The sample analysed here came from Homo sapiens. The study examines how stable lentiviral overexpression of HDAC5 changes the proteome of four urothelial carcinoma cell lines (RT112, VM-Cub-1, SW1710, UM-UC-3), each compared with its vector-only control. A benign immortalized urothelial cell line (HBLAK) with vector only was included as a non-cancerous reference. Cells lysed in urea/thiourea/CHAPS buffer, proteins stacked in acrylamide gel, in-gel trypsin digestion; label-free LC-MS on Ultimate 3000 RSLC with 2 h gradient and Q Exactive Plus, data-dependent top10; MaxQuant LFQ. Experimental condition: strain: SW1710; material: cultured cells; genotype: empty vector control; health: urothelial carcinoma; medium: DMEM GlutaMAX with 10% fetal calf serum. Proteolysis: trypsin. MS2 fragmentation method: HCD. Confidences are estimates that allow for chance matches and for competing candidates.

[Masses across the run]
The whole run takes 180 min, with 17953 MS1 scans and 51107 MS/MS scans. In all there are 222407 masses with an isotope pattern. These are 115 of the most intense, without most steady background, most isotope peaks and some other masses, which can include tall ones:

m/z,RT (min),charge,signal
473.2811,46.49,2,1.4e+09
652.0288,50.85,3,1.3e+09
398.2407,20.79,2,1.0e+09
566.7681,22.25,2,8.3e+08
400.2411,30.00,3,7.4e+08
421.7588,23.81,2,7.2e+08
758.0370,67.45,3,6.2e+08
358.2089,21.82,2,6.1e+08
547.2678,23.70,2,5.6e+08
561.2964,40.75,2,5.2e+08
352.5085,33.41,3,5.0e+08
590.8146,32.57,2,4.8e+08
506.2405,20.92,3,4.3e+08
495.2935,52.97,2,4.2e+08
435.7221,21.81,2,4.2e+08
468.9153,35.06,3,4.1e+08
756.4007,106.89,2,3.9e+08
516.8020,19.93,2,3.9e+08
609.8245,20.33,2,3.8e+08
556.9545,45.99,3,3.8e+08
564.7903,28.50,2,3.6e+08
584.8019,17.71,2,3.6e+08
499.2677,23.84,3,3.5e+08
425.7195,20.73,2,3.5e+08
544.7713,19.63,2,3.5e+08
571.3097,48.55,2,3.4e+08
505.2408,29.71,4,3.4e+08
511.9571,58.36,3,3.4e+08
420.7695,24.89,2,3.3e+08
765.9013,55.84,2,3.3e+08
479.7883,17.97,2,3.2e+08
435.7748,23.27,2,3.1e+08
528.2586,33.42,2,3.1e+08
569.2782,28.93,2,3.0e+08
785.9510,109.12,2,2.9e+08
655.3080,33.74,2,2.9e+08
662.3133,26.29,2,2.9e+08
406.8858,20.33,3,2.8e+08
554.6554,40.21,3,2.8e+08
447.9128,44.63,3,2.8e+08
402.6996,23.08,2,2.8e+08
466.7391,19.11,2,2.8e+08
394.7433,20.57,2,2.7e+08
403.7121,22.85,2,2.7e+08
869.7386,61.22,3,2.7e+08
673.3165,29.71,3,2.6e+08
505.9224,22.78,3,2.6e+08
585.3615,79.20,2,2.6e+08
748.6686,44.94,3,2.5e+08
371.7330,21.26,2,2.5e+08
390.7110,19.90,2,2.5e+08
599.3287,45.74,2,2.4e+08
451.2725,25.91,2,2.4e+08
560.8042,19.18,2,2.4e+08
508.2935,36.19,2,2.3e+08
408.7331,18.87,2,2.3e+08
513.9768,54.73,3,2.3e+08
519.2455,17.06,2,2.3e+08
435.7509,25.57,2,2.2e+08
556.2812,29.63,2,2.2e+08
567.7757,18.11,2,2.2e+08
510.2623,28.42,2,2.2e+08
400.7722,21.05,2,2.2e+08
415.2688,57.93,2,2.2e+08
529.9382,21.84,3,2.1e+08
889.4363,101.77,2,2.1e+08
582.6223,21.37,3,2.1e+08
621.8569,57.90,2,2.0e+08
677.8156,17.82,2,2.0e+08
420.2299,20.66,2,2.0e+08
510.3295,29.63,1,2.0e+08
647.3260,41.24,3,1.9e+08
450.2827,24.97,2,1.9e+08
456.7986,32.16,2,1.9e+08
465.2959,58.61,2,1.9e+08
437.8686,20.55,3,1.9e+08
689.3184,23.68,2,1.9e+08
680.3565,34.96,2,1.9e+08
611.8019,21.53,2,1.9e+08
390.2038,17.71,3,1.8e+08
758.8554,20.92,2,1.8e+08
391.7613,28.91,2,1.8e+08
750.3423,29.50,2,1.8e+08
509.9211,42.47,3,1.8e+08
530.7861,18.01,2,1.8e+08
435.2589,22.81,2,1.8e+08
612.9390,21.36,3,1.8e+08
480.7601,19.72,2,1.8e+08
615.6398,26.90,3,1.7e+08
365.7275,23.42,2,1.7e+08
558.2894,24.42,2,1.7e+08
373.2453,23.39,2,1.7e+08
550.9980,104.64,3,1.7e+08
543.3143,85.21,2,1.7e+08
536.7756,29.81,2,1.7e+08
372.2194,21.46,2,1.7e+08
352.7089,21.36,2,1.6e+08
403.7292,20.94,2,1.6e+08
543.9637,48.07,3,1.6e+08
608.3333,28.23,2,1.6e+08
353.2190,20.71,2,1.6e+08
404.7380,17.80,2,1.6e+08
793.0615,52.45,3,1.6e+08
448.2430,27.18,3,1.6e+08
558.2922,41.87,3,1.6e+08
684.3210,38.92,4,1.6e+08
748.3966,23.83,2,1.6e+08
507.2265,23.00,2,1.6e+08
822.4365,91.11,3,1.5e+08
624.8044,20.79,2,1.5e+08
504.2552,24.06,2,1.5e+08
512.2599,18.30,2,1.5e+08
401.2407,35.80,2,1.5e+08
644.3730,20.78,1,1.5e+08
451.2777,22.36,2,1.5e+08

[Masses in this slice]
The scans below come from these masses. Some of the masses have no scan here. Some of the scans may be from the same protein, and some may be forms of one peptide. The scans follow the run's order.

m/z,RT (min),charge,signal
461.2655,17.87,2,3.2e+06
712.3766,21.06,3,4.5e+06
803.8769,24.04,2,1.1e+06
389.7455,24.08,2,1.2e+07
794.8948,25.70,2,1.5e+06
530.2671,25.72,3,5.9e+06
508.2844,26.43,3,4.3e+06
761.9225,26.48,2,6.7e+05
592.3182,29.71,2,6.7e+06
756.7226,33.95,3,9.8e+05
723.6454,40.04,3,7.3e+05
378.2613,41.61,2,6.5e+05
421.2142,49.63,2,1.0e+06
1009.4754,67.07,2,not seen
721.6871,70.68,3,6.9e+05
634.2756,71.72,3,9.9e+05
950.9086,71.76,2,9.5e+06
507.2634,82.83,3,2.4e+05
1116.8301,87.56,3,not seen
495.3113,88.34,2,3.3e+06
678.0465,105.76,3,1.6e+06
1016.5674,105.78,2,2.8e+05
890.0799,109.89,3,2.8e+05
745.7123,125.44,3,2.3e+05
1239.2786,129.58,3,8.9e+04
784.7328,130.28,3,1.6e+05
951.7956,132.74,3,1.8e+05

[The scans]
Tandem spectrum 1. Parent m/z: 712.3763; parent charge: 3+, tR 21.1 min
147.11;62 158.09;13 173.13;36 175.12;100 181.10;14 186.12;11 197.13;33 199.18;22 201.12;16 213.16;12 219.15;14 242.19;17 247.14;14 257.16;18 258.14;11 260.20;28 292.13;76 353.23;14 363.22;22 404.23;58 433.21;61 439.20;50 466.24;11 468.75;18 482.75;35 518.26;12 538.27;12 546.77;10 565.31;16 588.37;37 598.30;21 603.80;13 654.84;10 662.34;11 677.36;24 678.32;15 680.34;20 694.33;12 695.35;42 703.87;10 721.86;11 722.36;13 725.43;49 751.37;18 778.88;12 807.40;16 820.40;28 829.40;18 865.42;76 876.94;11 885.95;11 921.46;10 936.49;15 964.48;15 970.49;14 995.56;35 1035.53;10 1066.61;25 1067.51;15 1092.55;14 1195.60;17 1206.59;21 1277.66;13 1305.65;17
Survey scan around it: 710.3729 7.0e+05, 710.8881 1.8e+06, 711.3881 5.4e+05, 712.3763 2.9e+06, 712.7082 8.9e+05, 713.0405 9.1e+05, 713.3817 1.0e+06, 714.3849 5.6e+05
Ranked matches:
#1 [+57.0215]-IMRPDDANVAGNVHGGTILK (0.30)
Source protein: Cytosolic acyl coenzyme A thioester hydrolase (ACOT7, O00154), if the peptide is right
Assignments: 147.11 -> y1; 260.20 -> y2; 588.37 -> y6; 725.43 -> y7; 363.22 -> y7^2; 995.56 -> y10; 242.19 -> y2-18

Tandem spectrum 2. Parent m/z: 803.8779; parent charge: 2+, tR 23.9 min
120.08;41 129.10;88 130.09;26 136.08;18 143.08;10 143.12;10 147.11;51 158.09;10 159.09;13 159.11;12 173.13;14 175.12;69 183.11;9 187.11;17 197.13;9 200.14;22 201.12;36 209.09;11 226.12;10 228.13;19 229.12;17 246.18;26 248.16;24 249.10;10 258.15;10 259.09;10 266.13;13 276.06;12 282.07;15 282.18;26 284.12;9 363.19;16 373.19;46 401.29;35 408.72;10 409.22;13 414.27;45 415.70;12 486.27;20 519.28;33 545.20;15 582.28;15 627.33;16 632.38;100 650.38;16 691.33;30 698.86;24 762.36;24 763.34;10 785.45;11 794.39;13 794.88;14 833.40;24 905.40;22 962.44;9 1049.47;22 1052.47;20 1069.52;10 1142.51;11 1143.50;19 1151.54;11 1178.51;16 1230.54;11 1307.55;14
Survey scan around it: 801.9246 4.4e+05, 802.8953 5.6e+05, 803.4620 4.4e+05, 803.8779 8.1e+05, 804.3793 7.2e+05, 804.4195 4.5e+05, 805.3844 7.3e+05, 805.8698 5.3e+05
Ranked matches:
#1 LSVEESEAAGDGVDTK (0.99)
Source protein: Nuclear autoantigenic sperm protein (NASP, P49321)
Assignments: 147.11 -> y1; 248.16 -> y2; 363.19 -> y3; 519.28 -> y5; 691.33 -> y7; 762.36 -> y8; 833.40 -> y9; 962.44 -> y10; 1049.47 -> y11; 1178.51 -> y12; 1307.55 -> y13; 201.12 -> b2; 129.10 -> y1-18; 130.09 -> y1-17; 183.11 -> b2-18; 282.18 -> b3-18; 173.13 -> a2; 794.88 -> parent-18^2

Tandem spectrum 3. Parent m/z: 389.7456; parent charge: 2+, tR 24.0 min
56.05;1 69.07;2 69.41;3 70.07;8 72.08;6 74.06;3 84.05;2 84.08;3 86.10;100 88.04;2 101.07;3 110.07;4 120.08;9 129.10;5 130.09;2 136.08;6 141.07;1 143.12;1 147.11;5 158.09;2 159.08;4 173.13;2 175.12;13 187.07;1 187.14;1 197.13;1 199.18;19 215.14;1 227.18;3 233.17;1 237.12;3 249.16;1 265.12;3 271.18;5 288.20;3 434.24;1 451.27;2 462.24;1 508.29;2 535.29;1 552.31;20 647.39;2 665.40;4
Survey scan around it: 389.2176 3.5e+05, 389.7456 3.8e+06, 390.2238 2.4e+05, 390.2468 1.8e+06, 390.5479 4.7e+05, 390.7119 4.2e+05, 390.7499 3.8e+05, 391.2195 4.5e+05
Ranked matches:
#1 KVSLFGK (0.55)
Source protein: Kinetochore protein NDC80 homolog (NDC80, O14777), if the peptide is right
Assignments: 147.11 -> y1; 129.10 -> y1-18; 130.09 -> y1-17; 72.08 -> immonium V; 84.08 -> immonium K-17; 86.10 -> immonium L/I; 120.08 -> immonium F

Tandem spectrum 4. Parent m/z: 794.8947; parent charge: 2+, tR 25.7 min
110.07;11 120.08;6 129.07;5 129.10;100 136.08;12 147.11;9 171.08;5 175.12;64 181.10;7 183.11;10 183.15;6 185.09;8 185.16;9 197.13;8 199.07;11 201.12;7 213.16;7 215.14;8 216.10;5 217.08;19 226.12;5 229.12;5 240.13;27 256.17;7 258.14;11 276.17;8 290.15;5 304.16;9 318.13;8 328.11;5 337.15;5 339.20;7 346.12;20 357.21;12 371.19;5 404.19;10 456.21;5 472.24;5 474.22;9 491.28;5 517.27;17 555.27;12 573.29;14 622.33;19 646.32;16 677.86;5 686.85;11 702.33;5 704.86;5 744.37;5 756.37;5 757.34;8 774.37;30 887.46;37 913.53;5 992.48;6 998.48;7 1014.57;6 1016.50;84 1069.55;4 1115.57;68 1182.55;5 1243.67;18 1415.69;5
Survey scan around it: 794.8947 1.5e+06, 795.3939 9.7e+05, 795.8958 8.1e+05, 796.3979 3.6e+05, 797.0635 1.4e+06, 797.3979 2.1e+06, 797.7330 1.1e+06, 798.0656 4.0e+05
Ranked matches:
#1 TN[+0.9840]EKVELQELNDR (0.99)
Source protein: Vimentin (VIM, P08670) (or a close relative)
Assignments: 175.12 -> y1; 290.15 -> y2; 404.19 -> y3; 517.27 -> y4; 646.32 -> y5; 774.37 -> y6; 887.46 -> y7; 1016.50 -> y8; 1115.57 -> y9; 1243.67 -> y10; 622.33 -> y10^2; 686.85 -> y11^2; 744.37 -> y12^2; 217.08 -> b2; 346.12 -> b3; 474.22 -> b4; 573.29 -> b5; 702.33 -> b6; 472.24 -> b8^2; 756.37 -> y6-18; 757.34 -> y6-17; 998.48 -> y8-18; 677.86 -> y11-18^2; 199.07 -> b2-18; 328.11 -> b3-18; 456.21 -> b4-18; 555.27 -> b5-18; 318.13 -> a3; 201.12 -> internal VE-28; 229.12 -> internal VE; 240.13 -> internal EK-18; 258.14 -> internal EK; 339.20 -> internal EKV-18; 357.21 -> internal EKV; 371.19 -> internal ELQ

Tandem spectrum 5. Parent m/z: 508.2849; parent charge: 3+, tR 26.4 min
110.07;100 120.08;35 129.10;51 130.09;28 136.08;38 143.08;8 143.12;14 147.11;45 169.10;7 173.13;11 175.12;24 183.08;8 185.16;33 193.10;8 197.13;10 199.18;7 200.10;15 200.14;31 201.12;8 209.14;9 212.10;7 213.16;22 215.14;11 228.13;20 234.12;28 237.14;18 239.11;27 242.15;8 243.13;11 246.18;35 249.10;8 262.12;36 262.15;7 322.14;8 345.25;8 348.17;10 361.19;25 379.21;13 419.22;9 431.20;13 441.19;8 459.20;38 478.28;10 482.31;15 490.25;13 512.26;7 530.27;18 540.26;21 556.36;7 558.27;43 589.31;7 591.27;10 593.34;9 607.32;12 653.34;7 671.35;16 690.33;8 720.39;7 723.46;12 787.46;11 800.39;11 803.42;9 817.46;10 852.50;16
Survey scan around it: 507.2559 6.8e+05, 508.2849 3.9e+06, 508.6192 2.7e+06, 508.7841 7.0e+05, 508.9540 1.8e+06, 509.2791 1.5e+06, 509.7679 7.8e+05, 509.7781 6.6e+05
Ranked matches:
#1 HTGYVIELQHVVK (0.99)
Source protein: Glutamine--tRNA ligase (QARS1, P47897)
Assignments: 147.11 -> y1; 246.18 -> y2; 345.25 -> y3; 173.13 -> y3^2; 482.31 -> y4; 723.46 -> y6; 852.50 -> y7; 239.11 -> b2; 459.20 -> b4; 558.27 -> b5; 671.35 -> b6; 800.39 -> b7; 129.10 -> y1-18; 130.09 -> y1-17; 593.34 -> y5-17; 441.19 -> b4-18; 540.26 -> b5-18; 653.34 -> b6-18; 431.20 -> a4; 530.27 -> a5; 185.16 -> internal VI-28; 209.14 -> internal HV-28; 213.16 -> internal VI; 215.14 -> internal IE-28; 237.14 -> internal HV; 242.15 -> internal LQ; 243.13 -> internal IE; 322.14 -> internal TGY; 379.21 -> internal LQH; 478.28 -> internal LQHV; 110.07 -> immonium H; 136.08 -> immonium Y

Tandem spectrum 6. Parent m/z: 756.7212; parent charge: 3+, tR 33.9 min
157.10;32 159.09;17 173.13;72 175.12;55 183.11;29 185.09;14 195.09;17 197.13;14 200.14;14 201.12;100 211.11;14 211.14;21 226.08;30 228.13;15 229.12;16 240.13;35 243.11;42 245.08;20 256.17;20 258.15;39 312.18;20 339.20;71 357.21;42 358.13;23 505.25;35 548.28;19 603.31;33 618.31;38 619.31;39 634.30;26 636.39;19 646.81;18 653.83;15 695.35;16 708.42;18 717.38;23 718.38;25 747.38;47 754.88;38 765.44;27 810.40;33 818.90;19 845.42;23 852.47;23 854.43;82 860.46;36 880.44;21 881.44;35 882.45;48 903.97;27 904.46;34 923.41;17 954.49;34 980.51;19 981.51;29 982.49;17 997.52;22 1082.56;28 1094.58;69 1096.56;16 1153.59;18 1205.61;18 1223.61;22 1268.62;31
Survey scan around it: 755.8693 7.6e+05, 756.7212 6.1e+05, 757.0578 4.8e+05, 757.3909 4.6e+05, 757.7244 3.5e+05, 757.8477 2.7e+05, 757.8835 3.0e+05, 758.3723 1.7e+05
Ranked matches: unidentified

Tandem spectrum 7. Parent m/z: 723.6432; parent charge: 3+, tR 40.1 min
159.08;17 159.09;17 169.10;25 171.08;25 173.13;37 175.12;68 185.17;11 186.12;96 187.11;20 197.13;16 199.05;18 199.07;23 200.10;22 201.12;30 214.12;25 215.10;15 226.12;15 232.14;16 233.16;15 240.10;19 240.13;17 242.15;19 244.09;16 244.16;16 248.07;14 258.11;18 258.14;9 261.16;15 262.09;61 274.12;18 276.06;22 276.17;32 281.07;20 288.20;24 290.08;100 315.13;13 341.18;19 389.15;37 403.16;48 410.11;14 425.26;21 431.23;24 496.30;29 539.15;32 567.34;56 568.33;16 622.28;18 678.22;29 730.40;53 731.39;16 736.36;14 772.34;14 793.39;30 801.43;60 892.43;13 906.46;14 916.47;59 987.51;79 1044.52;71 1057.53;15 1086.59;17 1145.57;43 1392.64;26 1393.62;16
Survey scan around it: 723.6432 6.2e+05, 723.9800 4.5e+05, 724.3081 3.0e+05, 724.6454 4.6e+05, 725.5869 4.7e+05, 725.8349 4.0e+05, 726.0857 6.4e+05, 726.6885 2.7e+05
Ranked matches:
#1 C[+57.0215]ELC[+57.0215]DVSC[+57.0215]TGADAYAAHIR (0.99)
Source protein: Zinc finger RNA-binding protein (ZFR, Q96KR1)
Assignments: 175.12 -> y1; 288.20 -> y2; 425.26 -> y3; 496.30 -> y4; 567.34 -> y5; 730.40 -> y6; 801.43 -> y7; 916.47 -> y8; 987.51 -> y9; 1044.52 -> y10; 1145.57 -> y11; 1392.64 -> y13; 290.08 -> b2; 403.16 -> b3; 678.22 -> b5; 262.09 -> a2; 159.08 -> internal TG; 169.10 -> internal VS-18; 187.11 -> internal VS; 215.10 -> internal DV; 244.09 -> internal GAD; 248.07 -> internal SC[+57.0215]; 258.11 -> internal ADA; 274.12 -> internal LC[+57.0215]; 276.06 -> internal C[+57.0215]D; 315.13 -> internal GADA; 389.15 -> internal LC[+57.0215]D

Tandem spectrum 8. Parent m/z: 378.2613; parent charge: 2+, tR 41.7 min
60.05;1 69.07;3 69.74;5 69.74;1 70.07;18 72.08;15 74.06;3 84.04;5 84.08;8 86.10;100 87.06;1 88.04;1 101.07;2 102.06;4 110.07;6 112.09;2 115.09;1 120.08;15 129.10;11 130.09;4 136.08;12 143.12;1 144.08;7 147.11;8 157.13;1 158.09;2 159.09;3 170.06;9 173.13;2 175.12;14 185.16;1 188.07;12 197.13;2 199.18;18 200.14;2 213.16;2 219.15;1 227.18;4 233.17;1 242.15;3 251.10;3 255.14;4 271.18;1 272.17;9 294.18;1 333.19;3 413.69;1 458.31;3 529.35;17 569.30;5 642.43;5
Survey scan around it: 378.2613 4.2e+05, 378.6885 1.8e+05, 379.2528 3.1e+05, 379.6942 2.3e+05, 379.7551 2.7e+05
Ranked matches:
#1 ILAGLLR (0.60)
#2 IIAGLIR (0.30)
I/L variants: identical fragment masses.
Source protein: Arf-GAP with Rho-GAP domain, ANK repeat and PH domain-containing protein 1 (ARAP1, Q96P48) (or a close relative)
Assignments for the first candidate: 175.12 -> y1; 458.31 -> y4; 529.35 -> y5; 642.43 -> y6; 227.18 -> b2; 158.09 -> y1-17; 271.18 -> y2-17; 199.18 -> a2; 242.15 -> internal LAG; 86.10 -> immonium L/I; 112.09 -> immonium R-17

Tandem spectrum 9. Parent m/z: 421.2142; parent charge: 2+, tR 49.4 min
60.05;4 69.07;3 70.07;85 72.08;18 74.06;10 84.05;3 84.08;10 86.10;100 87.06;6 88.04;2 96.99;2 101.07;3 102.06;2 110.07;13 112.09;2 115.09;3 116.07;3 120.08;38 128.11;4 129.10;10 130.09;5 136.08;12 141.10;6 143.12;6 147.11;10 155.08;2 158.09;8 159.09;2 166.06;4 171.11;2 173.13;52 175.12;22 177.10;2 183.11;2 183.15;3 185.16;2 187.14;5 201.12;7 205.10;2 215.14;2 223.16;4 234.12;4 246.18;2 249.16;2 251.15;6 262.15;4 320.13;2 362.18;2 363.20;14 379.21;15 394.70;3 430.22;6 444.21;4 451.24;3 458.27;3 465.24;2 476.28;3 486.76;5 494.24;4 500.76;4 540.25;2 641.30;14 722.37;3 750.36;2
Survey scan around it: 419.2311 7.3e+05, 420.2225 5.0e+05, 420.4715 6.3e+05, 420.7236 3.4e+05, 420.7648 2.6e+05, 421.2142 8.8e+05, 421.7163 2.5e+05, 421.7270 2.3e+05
Ranked matches:
#1 SIFDGFR (0.98)
Source protein: UBX domain-containing protein 7 (UBXN7, O94888)
Assignments: 175.12 -> y1; 379.21 -> y3; 494.24 -> y4; 641.30 -> y5; 201.12 -> b2; 158.09 -> y1-17; 362.18 -> y3-17; 183.11 -> b2-18; 60.05 -> a1; 173.13 -> a2; 177.10 -> internal GF-28; 205.10 -> internal GF; 320.13 -> internal FDG; 86.10 -> immonium L/I; 88.04 -> immonium D; 112.09 -> immonium R-17; 120.08 -> immonium F

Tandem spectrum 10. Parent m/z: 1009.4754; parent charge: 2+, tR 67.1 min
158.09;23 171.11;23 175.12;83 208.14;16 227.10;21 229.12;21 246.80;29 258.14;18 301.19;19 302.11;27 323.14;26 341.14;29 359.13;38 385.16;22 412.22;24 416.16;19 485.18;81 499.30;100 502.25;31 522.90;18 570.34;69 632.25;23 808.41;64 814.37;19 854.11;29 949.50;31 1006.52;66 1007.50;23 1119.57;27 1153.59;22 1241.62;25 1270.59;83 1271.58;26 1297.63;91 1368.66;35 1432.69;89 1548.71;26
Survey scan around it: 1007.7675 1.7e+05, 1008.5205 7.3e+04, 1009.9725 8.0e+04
Ranked matches:
#1 GN[-17.0265]FGGSFAGSFGGAGGHAPGVAR (0.40)
Source protein: Heterogeneous nuclear ribonucleoprotein M (HNRNPM, P52272), if the peptide is right
Assignments: 175.12 -> y1; 499.30 -> y5; 570.34 -> y6; 949.50 -> y11; 1006.52 -> y12; 1153.59 -> y13; 1297.63 -> y15; 1368.66 -> y16; 302.11 -> b3; 359.13 -> b4; 416.16 -> b5; 158.09 -> y1-17; 485.18 -> b6-18; 632.25 -> b7-18; 171.11 -> internal VA

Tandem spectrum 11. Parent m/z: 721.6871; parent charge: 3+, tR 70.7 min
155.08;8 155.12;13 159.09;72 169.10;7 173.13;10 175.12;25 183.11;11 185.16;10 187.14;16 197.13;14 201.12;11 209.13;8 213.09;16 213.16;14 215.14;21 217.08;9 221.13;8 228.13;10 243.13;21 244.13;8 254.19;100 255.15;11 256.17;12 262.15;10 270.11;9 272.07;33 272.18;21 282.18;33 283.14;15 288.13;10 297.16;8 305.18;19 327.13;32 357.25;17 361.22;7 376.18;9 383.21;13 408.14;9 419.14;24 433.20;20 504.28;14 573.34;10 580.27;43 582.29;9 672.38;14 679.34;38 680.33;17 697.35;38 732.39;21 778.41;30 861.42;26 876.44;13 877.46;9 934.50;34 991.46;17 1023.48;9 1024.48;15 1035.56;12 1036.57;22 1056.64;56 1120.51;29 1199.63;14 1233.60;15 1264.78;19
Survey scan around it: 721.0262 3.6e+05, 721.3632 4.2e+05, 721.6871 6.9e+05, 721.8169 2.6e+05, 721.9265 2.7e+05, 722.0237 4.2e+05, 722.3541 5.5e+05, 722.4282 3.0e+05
Ranked matches:
#1 LTWLEASEIEDEEEKVSR (0.90)
Source protein: Arf-GAP with Rho-GAP domain, ANK repeat and PH domain-containing protein 1 (ARAP1, Q96P48)
Assignments: 175.12 -> y1; 262.15 -> y2; 361.22 -> y3; 876.44 -> y7; 991.46 -> y8; 1120.51 -> y9; 1233.60 -> y10; 215.14 -> b2; 197.13 -> b2-18; 383.21 -> b3-18; 187.14 -> a2; 159.09 -> immonium W

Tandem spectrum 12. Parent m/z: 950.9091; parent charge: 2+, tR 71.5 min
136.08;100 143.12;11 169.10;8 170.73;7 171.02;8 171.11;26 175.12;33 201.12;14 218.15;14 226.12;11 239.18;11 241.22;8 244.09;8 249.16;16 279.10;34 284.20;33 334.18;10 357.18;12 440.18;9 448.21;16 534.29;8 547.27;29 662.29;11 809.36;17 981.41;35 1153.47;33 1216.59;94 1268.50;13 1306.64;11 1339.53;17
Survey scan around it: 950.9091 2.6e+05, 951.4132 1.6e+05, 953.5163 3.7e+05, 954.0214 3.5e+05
Ranked matches:
#1 LGIYDADGDGDFDVDDAK (0.99)
Source protein: Aspartyl/asparaginyl beta-hydroxylase (ASPH, Q12797)
Assignments: 218.15 -> y2; 448.21 -> y4; 547.27 -> y5; 662.29 -> y6; 809.36 -> y7; 981.41 -> y9; 1153.47 -> y11; 1268.50 -> y12; 1339.53 -> y13; 171.11 -> b2; 284.20 -> b3; 201.12 -> y2-17; 143.12 -> a2; 244.09 -> internal ADG; 279.10 -> internal YD; 334.18 -> internal GIY; 136.08 -> immonium Y

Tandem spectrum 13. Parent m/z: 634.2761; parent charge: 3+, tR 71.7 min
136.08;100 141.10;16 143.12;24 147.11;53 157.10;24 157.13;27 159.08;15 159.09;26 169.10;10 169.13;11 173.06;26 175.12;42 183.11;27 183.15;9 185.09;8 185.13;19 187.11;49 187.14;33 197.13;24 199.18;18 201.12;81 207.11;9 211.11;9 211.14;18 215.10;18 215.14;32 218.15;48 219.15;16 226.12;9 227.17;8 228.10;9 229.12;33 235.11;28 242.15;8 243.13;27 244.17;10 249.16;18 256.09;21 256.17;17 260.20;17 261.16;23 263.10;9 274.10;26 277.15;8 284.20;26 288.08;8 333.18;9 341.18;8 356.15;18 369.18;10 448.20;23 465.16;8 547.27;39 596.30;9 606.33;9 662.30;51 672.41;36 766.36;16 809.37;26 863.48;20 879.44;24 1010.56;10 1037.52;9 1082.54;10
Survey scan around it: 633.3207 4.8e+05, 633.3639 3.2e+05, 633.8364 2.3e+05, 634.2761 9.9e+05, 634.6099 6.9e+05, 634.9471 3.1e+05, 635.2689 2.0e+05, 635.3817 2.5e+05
The same neutral mass as scan 12, at another charge and at about the same time. Shared peaks include that scan's b3, y2, y4, y5, y6 and y7.
Ranked matches:
#1 LGIYDADGDGDFDVDDAK (0.90)
Source protein: Aspartyl/asparaginyl beta-hydroxylase (ASPH, Q12797)
Assignments: 147.11 -> y1; 218.15 -> y2; 333.18 -> y3; 448.20 -> y4; 547.27 -> y5; 662.30 -> y6; 809.37 -> y7; 284.20 -> b3; 201.12 -> y2-17; 143.12 -> a2; 288.08 -> internal DGD; 465.16 -> internal YDAD; 136.08 -> immonium Y

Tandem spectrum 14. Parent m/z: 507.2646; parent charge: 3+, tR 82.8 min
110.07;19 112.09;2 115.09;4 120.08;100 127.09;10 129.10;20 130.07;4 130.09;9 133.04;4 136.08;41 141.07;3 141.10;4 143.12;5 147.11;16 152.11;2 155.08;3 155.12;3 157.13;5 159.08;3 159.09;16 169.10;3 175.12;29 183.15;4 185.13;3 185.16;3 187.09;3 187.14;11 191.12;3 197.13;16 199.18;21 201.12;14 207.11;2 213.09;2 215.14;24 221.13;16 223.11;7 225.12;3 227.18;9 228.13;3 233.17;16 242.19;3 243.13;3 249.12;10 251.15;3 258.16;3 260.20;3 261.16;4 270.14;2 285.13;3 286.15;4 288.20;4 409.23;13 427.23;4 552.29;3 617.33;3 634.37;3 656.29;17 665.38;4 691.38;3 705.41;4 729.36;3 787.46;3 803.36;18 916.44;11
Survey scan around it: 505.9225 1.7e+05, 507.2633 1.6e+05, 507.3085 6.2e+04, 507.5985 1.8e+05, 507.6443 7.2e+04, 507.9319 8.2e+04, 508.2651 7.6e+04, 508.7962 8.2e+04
Ranked matches:
#1 ELTFLLFSC[+57.0215]PHR (0.85)
Source protein: IgG receptor FcRn large subunit p51 (FCGRT, P55899)
Assignments: 175.12 -> y1; 409.23 -> y3; 285.13 -> y4^2; 656.29 -> y5; 803.36 -> y6; 916.44 -> y7; 243.13 -> b2; 225.12 -> b2-18; 215.14 -> a2; 199.18 -> internal LL-28; 221.13 -> internal TF-28; 227.18 -> internal LL; 233.17 -> internal FL-28; 249.12 -> internal TF; 261.16 -> internal FL; 110.07 -> immonium H; 112.09 -> immonium R-17; 120.08 -> immonium F; 133.04 -> immonium C(cam)

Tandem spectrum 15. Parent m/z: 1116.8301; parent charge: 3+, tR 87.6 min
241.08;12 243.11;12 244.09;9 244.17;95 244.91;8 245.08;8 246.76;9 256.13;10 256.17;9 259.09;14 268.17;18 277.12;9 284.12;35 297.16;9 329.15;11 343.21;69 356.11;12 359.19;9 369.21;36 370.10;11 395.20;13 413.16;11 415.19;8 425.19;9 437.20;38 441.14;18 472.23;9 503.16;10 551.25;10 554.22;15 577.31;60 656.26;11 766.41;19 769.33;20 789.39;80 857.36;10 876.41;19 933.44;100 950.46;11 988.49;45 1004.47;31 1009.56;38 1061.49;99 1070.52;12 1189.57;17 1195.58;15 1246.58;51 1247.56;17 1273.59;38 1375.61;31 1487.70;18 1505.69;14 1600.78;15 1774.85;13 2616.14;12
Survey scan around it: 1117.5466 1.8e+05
Ranked matches:
#1 ILAPGEEENLEFEEDEEEGGAGAGSPDSFPAR (0.90)
Source protein: Axin interactor, dorsalization-associated protein (AIDA, Q96BJ3)
Assignments: 343.21 -> y3; 577.31 -> y5; 789.39 -> y7; 395.20 -> y7^2; 876.41 -> y8; 933.44 -> y9; 1004.47 -> y10; 1061.49 -> y11; 1189.57 -> y13; 1246.58 -> y14; 1375.61 -> y15; 1195.58 -> b11; 241.08 -> internal EE-18; 243.11 -> internal GGAG; 244.09 -> internal EN; 245.08 -> internal ED; 259.09 -> internal EE; 277.12 -> internal EF; 284.12 -> internal PGE; 413.16 -> internal PGEE; 503.16 -> internal EEDE

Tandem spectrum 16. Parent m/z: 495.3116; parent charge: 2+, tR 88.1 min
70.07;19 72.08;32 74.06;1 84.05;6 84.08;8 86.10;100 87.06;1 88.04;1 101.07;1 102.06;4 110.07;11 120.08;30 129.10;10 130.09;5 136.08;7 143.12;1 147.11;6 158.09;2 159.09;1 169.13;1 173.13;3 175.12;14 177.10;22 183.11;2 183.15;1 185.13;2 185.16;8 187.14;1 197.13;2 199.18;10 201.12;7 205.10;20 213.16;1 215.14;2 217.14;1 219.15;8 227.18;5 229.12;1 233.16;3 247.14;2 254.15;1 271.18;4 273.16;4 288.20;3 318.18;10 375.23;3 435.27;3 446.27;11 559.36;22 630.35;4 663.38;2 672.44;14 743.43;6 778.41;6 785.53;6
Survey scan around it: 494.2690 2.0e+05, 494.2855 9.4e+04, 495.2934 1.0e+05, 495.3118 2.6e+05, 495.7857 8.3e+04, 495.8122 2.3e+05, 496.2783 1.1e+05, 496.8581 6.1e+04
Ranked matches:
#1 GFLLLASLR (0.99)
Source protein: Thrombospondin-1 (THBS1, P07996)
Assignments: 175.12 -> y1; 288.20 -> y2; 375.23 -> y3; 446.27 -> y4; 559.36 -> y5; 672.44 -> y6; 785.53 -> y7; 205.10 -> b2; 318.18 -> b3; 158.09 -> y1-17; 271.18 -> y2-17; 177.10 -> a2; 173.13 -> internal SL-28; 183.11 -> internal SL-18; 185.13 -> internal LA; 199.18 -> internal LL-28; 201.12 -> internal SL; 227.18 -> internal LL; 86.10 -> immonium L/I; 120.08 -> immonium F

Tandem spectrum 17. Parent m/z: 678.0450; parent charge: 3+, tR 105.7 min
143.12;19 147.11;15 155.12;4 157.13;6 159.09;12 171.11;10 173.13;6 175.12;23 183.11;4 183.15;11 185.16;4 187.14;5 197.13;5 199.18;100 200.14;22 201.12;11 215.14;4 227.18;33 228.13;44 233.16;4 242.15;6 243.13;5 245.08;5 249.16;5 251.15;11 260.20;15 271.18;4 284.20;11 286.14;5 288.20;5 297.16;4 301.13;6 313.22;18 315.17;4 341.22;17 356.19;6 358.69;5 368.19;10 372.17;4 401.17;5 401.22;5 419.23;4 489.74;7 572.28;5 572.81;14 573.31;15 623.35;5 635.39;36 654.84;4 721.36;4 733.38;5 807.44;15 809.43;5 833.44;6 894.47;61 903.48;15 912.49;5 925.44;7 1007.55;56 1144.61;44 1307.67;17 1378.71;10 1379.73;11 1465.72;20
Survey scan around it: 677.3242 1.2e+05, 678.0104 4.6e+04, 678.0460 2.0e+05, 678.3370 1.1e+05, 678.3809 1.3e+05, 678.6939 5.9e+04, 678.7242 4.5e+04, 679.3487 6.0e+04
Ranked matches:
#1 ILGGLLSAYHLSGDSLFLR (0.99)
Source protein: Endoplasmic reticulum mannosyl-oligosaccharide 1,2-alpha-mannosidase (MAN1B1, Q9UKM7)
Assignments: 175.12 -> y1; 288.20 -> y2; 635.39 -> y5; 807.44 -> y7; 894.47 -> y8; 1007.55 -> y9; 1144.61 -> y10; 572.81 -> y10^2; 1307.67 -> y11; 1378.71 -> y12; 733.38 -> y13^2; 903.48 -> y17^2; 227.18 -> b2; 284.20 -> b3; 341.22 -> b4; 271.18 -> y2-17; 1379.73 -> b14-18; 199.18 -> a2; 313.22 -> a4; 143.12 -> internal LG-28; 171.11 -> internal LG; 173.13 -> internal LS-28; 183.11 -> internal LS-18; 201.12 -> internal LS; 228.13 -> internal LGG; 251.15 -> internal HL; 301.13 -> internal YH; 372.17 -> internal AYH; 573.31 -> y10^2 M+1

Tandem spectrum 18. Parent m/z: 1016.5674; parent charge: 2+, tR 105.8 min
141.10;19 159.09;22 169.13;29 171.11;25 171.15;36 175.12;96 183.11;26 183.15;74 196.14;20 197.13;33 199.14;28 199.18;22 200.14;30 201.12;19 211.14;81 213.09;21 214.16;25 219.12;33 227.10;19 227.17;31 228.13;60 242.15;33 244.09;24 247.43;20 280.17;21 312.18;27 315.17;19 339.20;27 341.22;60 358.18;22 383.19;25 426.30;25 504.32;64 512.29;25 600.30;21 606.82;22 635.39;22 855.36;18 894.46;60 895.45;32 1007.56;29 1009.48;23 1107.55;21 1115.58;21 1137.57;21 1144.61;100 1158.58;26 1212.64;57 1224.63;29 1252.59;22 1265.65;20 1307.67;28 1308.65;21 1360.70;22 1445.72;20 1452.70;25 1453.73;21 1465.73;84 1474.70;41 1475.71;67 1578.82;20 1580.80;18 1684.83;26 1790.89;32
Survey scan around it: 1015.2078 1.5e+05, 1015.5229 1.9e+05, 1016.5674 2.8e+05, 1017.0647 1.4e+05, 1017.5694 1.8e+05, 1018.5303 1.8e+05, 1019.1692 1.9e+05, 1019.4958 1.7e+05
The same neutral mass as scan 17, at another charge and at about the same time. The peaks in common include that scan's b2, b4, y1, y5, y8, y9, y10 and y11.
Ranked matches:
#1 ILGGLLSAYHLSGDSLFLR (0.99)
Source protein: Endoplasmic reticulum mannosyl-oligosaccharide 1,2-alpha-mannosidase (MAN1B1, Q9UKM7)
Assignments: 175.12 -> y1; 635.39 -> y5; 894.46 -> y8; 1007.56 -> y9; 1144.61 -> y10; 1307.67 -> y11; 1465.73 -> y13; 1578.82 -> y14; 227.17 -> b2; 341.22 -> b4; 1360.70 -> y12-18; 199.18 -> a2; 228.13 -> internal LGG

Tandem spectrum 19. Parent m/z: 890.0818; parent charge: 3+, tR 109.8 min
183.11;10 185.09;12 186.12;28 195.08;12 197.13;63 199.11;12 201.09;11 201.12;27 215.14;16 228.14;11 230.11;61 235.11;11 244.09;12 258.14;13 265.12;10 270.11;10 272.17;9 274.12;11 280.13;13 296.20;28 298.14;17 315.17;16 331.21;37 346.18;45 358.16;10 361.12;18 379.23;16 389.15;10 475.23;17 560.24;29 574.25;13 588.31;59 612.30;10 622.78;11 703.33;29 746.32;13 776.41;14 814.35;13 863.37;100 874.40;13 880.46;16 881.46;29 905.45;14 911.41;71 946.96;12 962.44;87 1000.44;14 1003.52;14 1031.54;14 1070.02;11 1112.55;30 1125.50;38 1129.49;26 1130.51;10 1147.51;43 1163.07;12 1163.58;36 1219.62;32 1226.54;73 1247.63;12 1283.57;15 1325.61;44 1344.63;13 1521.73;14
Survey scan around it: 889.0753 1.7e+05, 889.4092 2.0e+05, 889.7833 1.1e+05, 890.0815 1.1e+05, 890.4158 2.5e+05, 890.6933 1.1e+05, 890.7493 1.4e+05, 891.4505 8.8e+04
Ranked matches:
#1 [+57.0215]-KEPEAFDWSPVVTYVC[+57.0215]DLEGNR (0.65)
#2 K[+57.0215]EPEAFDWSPVVTYVC[+57.0215]DLEGNR (0.20)
The site of the modification is ambiguous.
Source protein: Nicotinamide N-methyltransferase (NNMT, P40261)
Assignments for the first candidate: 346.18 -> y3; 475.23 -> y4; 588.31 -> y5; 703.33 -> y6; 863.37 -> y7; 962.44 -> y8; 1125.50 -> y9; 1226.54 -> y10; 1325.61 -> y11; 1521.73 -> y13; 186.12 -> b1; 315.17 -> b2; 612.30 -> b5; 874.40 -> b7; 1147.51 -> b9; 622.78 -> b10^2; 298.14 -> b2-17; 1129.49 -> b9-18; 183.11 -> internal VT-18; 185.09 -> internal SP; 197.13 -> internal PV; 201.09 -> internal EA; 201.12 -> internal VT; 265.12 -> internal TY; 274.12 -> internal WS; 296.20 -> internal PVV; 358.16 -> internal DLE; 389.15 -> internal C[+57.0215]DL; 560.24 -> internal PEAFD; 746.32 -> internal PEAFDW

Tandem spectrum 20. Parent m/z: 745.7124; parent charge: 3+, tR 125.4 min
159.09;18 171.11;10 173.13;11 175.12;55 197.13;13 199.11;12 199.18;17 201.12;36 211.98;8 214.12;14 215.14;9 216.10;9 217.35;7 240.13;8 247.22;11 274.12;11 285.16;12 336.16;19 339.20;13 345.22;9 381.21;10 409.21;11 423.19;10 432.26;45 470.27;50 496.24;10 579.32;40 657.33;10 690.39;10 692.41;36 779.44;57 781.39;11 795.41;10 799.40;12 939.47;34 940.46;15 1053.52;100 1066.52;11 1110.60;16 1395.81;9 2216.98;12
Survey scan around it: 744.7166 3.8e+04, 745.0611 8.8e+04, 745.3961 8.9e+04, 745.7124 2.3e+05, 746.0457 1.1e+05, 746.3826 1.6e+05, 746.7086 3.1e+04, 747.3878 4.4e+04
Ranked matches:
#1 EPSLSWVVNAVNC[+57.0215]SLFSAVR (0.90)
Source protein: Repressor of RNA polymerase III transcription MAF1 homolog (MAF1, Q9H063)
Assignments: 175.12 -> y1; 345.22 -> y3; 432.26 -> y4; 579.32 -> y5; 692.41 -> y6; 779.44 -> y7; 939.47 -> y8; 1053.52 -> y9; 799.40 -> b7; 409.21 -> b4-18; 496.24 -> b5-18; 781.39 -> b7-18; 1066.52 -> b10-17; 199.11 -> a2; 171.11 -> internal AV; 173.13 -> internal SL-28; 201.12 -> internal SL; 214.12 -> internal VN; 274.12 -> internal SW; 285.16 -> internal VNA; 159.09 -> immonium W

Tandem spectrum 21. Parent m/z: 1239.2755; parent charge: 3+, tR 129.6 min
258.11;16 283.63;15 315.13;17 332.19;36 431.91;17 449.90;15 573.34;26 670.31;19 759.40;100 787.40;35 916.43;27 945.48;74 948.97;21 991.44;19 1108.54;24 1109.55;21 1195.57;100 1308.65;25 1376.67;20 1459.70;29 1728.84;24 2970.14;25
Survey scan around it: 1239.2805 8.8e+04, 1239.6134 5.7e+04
Ranked matches:
#1 ELEQPLEHPVTGEPATWMTFLISYWGEQIGQK selected as M+1 (0.90)
Source protein: V-type proton ATPase 116 kDa subunit a 3 (TCIRG1, Q13488)
Assignments: 332.19 -> y3; 573.34 -> y5; 759.40 -> y7; 945.48 -> y8; 1108.54 -> y9; 1195.57 -> y10; 1308.65 -> y11; 1459.70 -> b13; 1728.84 -> b16; 1376.67 -> b24-18^2; 258.11 -> internal EQ; 315.13 -> internal GEQ

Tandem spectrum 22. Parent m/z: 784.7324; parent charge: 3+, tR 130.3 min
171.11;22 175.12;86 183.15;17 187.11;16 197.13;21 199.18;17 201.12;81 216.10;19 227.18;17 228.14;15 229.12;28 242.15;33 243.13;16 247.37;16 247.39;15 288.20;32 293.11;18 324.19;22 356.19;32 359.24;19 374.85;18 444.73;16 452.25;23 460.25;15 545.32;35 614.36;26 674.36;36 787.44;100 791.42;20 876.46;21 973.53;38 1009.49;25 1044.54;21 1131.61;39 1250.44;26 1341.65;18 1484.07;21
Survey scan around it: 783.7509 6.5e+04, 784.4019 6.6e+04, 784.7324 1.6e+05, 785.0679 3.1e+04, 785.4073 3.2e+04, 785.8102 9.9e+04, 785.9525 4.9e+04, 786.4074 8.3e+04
Ranked matches:
#1 GLLDLYEASQESAWLEWALR selected as M+2 (0.99)
Source protein: Spermatogenesis-associated protein 20 (SPATA20, Q8TB22)
Assignments: 175.12 -> y1; 288.20 -> y2; 359.24 -> y3; 545.32 -> y4; 674.36 -> y5; 787.44 -> y6; 973.53 -> y7; 1044.54 -> y8; 1131.61 -> y9; 171.11 -> b2; 199.18 -> internal LL-28; 201.12 -> internal LD-28; 216.10 -> internal SQ; 227.18 -> internal LL; 229.12 -> internal LD; 243.13 -> internal LE; 293.11 -> internal YE

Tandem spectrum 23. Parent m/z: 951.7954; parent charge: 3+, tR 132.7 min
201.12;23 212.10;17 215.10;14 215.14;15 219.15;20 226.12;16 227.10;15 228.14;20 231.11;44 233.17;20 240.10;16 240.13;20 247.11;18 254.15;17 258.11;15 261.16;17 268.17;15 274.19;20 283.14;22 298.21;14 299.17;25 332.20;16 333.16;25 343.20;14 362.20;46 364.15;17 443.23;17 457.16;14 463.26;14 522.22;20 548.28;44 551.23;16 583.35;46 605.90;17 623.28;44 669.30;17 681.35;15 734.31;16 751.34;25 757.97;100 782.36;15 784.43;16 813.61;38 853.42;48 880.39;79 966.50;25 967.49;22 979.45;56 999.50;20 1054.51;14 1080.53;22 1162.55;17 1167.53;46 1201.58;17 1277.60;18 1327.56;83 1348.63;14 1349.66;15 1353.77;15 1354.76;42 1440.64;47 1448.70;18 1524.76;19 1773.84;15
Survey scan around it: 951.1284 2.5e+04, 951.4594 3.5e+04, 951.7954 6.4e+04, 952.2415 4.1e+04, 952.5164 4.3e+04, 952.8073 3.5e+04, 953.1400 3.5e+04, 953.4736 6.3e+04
Ranked matches:
#1 YTEQFLALIGQFIC[+57.0215]STVEQC[+57.0215]TSQK selected as M+2 (0.98)
Source protein: WASH complex subunit 5 (WASHC5, Q12768)
Assignments: 362.20 -> y3; 463.26 -> y4; 623.28 -> y5; 751.34 -> y6; 880.39 -> y7; 979.45 -> y8; 1167.53 -> y10; 1327.56 -> y11; 1440.64 -> y12; 522.22 -> b4; 782.36 -> b6; 853.42 -> b7; 966.50 -> b8; 734.31 -> y6-17; 247.11 -> b2-18; 298.21 -> internal LAL; 299.17 -> internal IGQ; 332.20 -> internal FLA; 333.16 -> internal GQF

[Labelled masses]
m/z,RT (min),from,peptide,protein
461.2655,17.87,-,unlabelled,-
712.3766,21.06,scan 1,[+57.0215]-IMRPDDANVAGNVHGGTILK (only a guess),"ACOT7, if the peptide is right"
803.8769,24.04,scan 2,LSVEESEAAGDGVDTK,NASP
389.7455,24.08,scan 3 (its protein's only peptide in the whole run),KVSLFGK (uncertain),"NDC80, if the peptide is right (rests on one peptide)"
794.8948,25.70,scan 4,TN[+0.9840]EKVELQELNDR,VIM (or a close relative)
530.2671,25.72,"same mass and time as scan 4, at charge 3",TN[+0.9840]EKVELQELNDR,VIM (or a close relative)
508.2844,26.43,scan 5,HTGYVIELQHVVK,QARS1
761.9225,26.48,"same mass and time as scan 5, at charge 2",HTGYVIELQHVVK,QARS1
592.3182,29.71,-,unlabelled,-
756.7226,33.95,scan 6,unlabelled,-
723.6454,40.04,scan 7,C[+57.0215]ELC[+57.0215]DVSC[+57.0215]TGADAYAAHIR,ZFR
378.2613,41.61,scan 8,ILAGLLR (I or L uncertain),ARAP1 (or a close relative)
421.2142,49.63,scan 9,SIFDGFR,UBXN7
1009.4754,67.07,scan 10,GN[-17.0265]FGGSFAGSFGGAGGHAPGVAR (only a guess),"HNRNPM, if the peptide is right"
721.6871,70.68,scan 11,LTWLEASEIEDEEEKVSR,ARAP1
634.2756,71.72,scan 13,LGIYDADGDGDFDVDDAK,ASPH
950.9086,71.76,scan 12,LGIYDADGDGDFDVDDAK,ASPH
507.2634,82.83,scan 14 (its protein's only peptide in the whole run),ELTFLLFSC[+57.0215]PHR,FCGRT (rests on one peptide)
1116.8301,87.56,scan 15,ILAPGEEENLEFEEDEEEGGAGAGSPDSFPAR,AIDA
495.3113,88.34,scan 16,GFLLLASLR,THBS1
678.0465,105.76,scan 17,ILGGLLSAYHLSGDSLFLR,MAN1B1
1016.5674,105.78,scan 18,ILGGLLSAYHLSGDSLFLR,MAN1B1
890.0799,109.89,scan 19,[+57.0215]-KEPEAFDWSPVVTYVC[+57.0215]DLEGNR (site uncertain),NNMT
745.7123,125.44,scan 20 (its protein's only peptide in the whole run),EPSLSWVVNAVNC[+57.0215]SLFSAVR,MAF1 (rests on one peptide)
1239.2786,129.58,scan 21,ELEQPLEHPVTGEPATWMTFLISYWGEQIGQK selected as M+1,TCIRG1
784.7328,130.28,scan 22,GLLDLYEASQESAWLEWALR selected as M+2,SPATA20
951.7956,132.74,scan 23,YTEQFLALIGQFIC[+57.0215]STVEQC[+57.0215]TSQK selected as M+2,WASHC5

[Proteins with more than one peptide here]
- Scans 8 and 11: 2 peptides of Arf-GAP with Rho-GAP domain, ANK repeat and PH domain-containing protein 1 (ARAP1, Q96P48). These scans cover residues 60-66 and 1049-1066 of its 1450 residues. 1 of the peptides could also come from a close relative.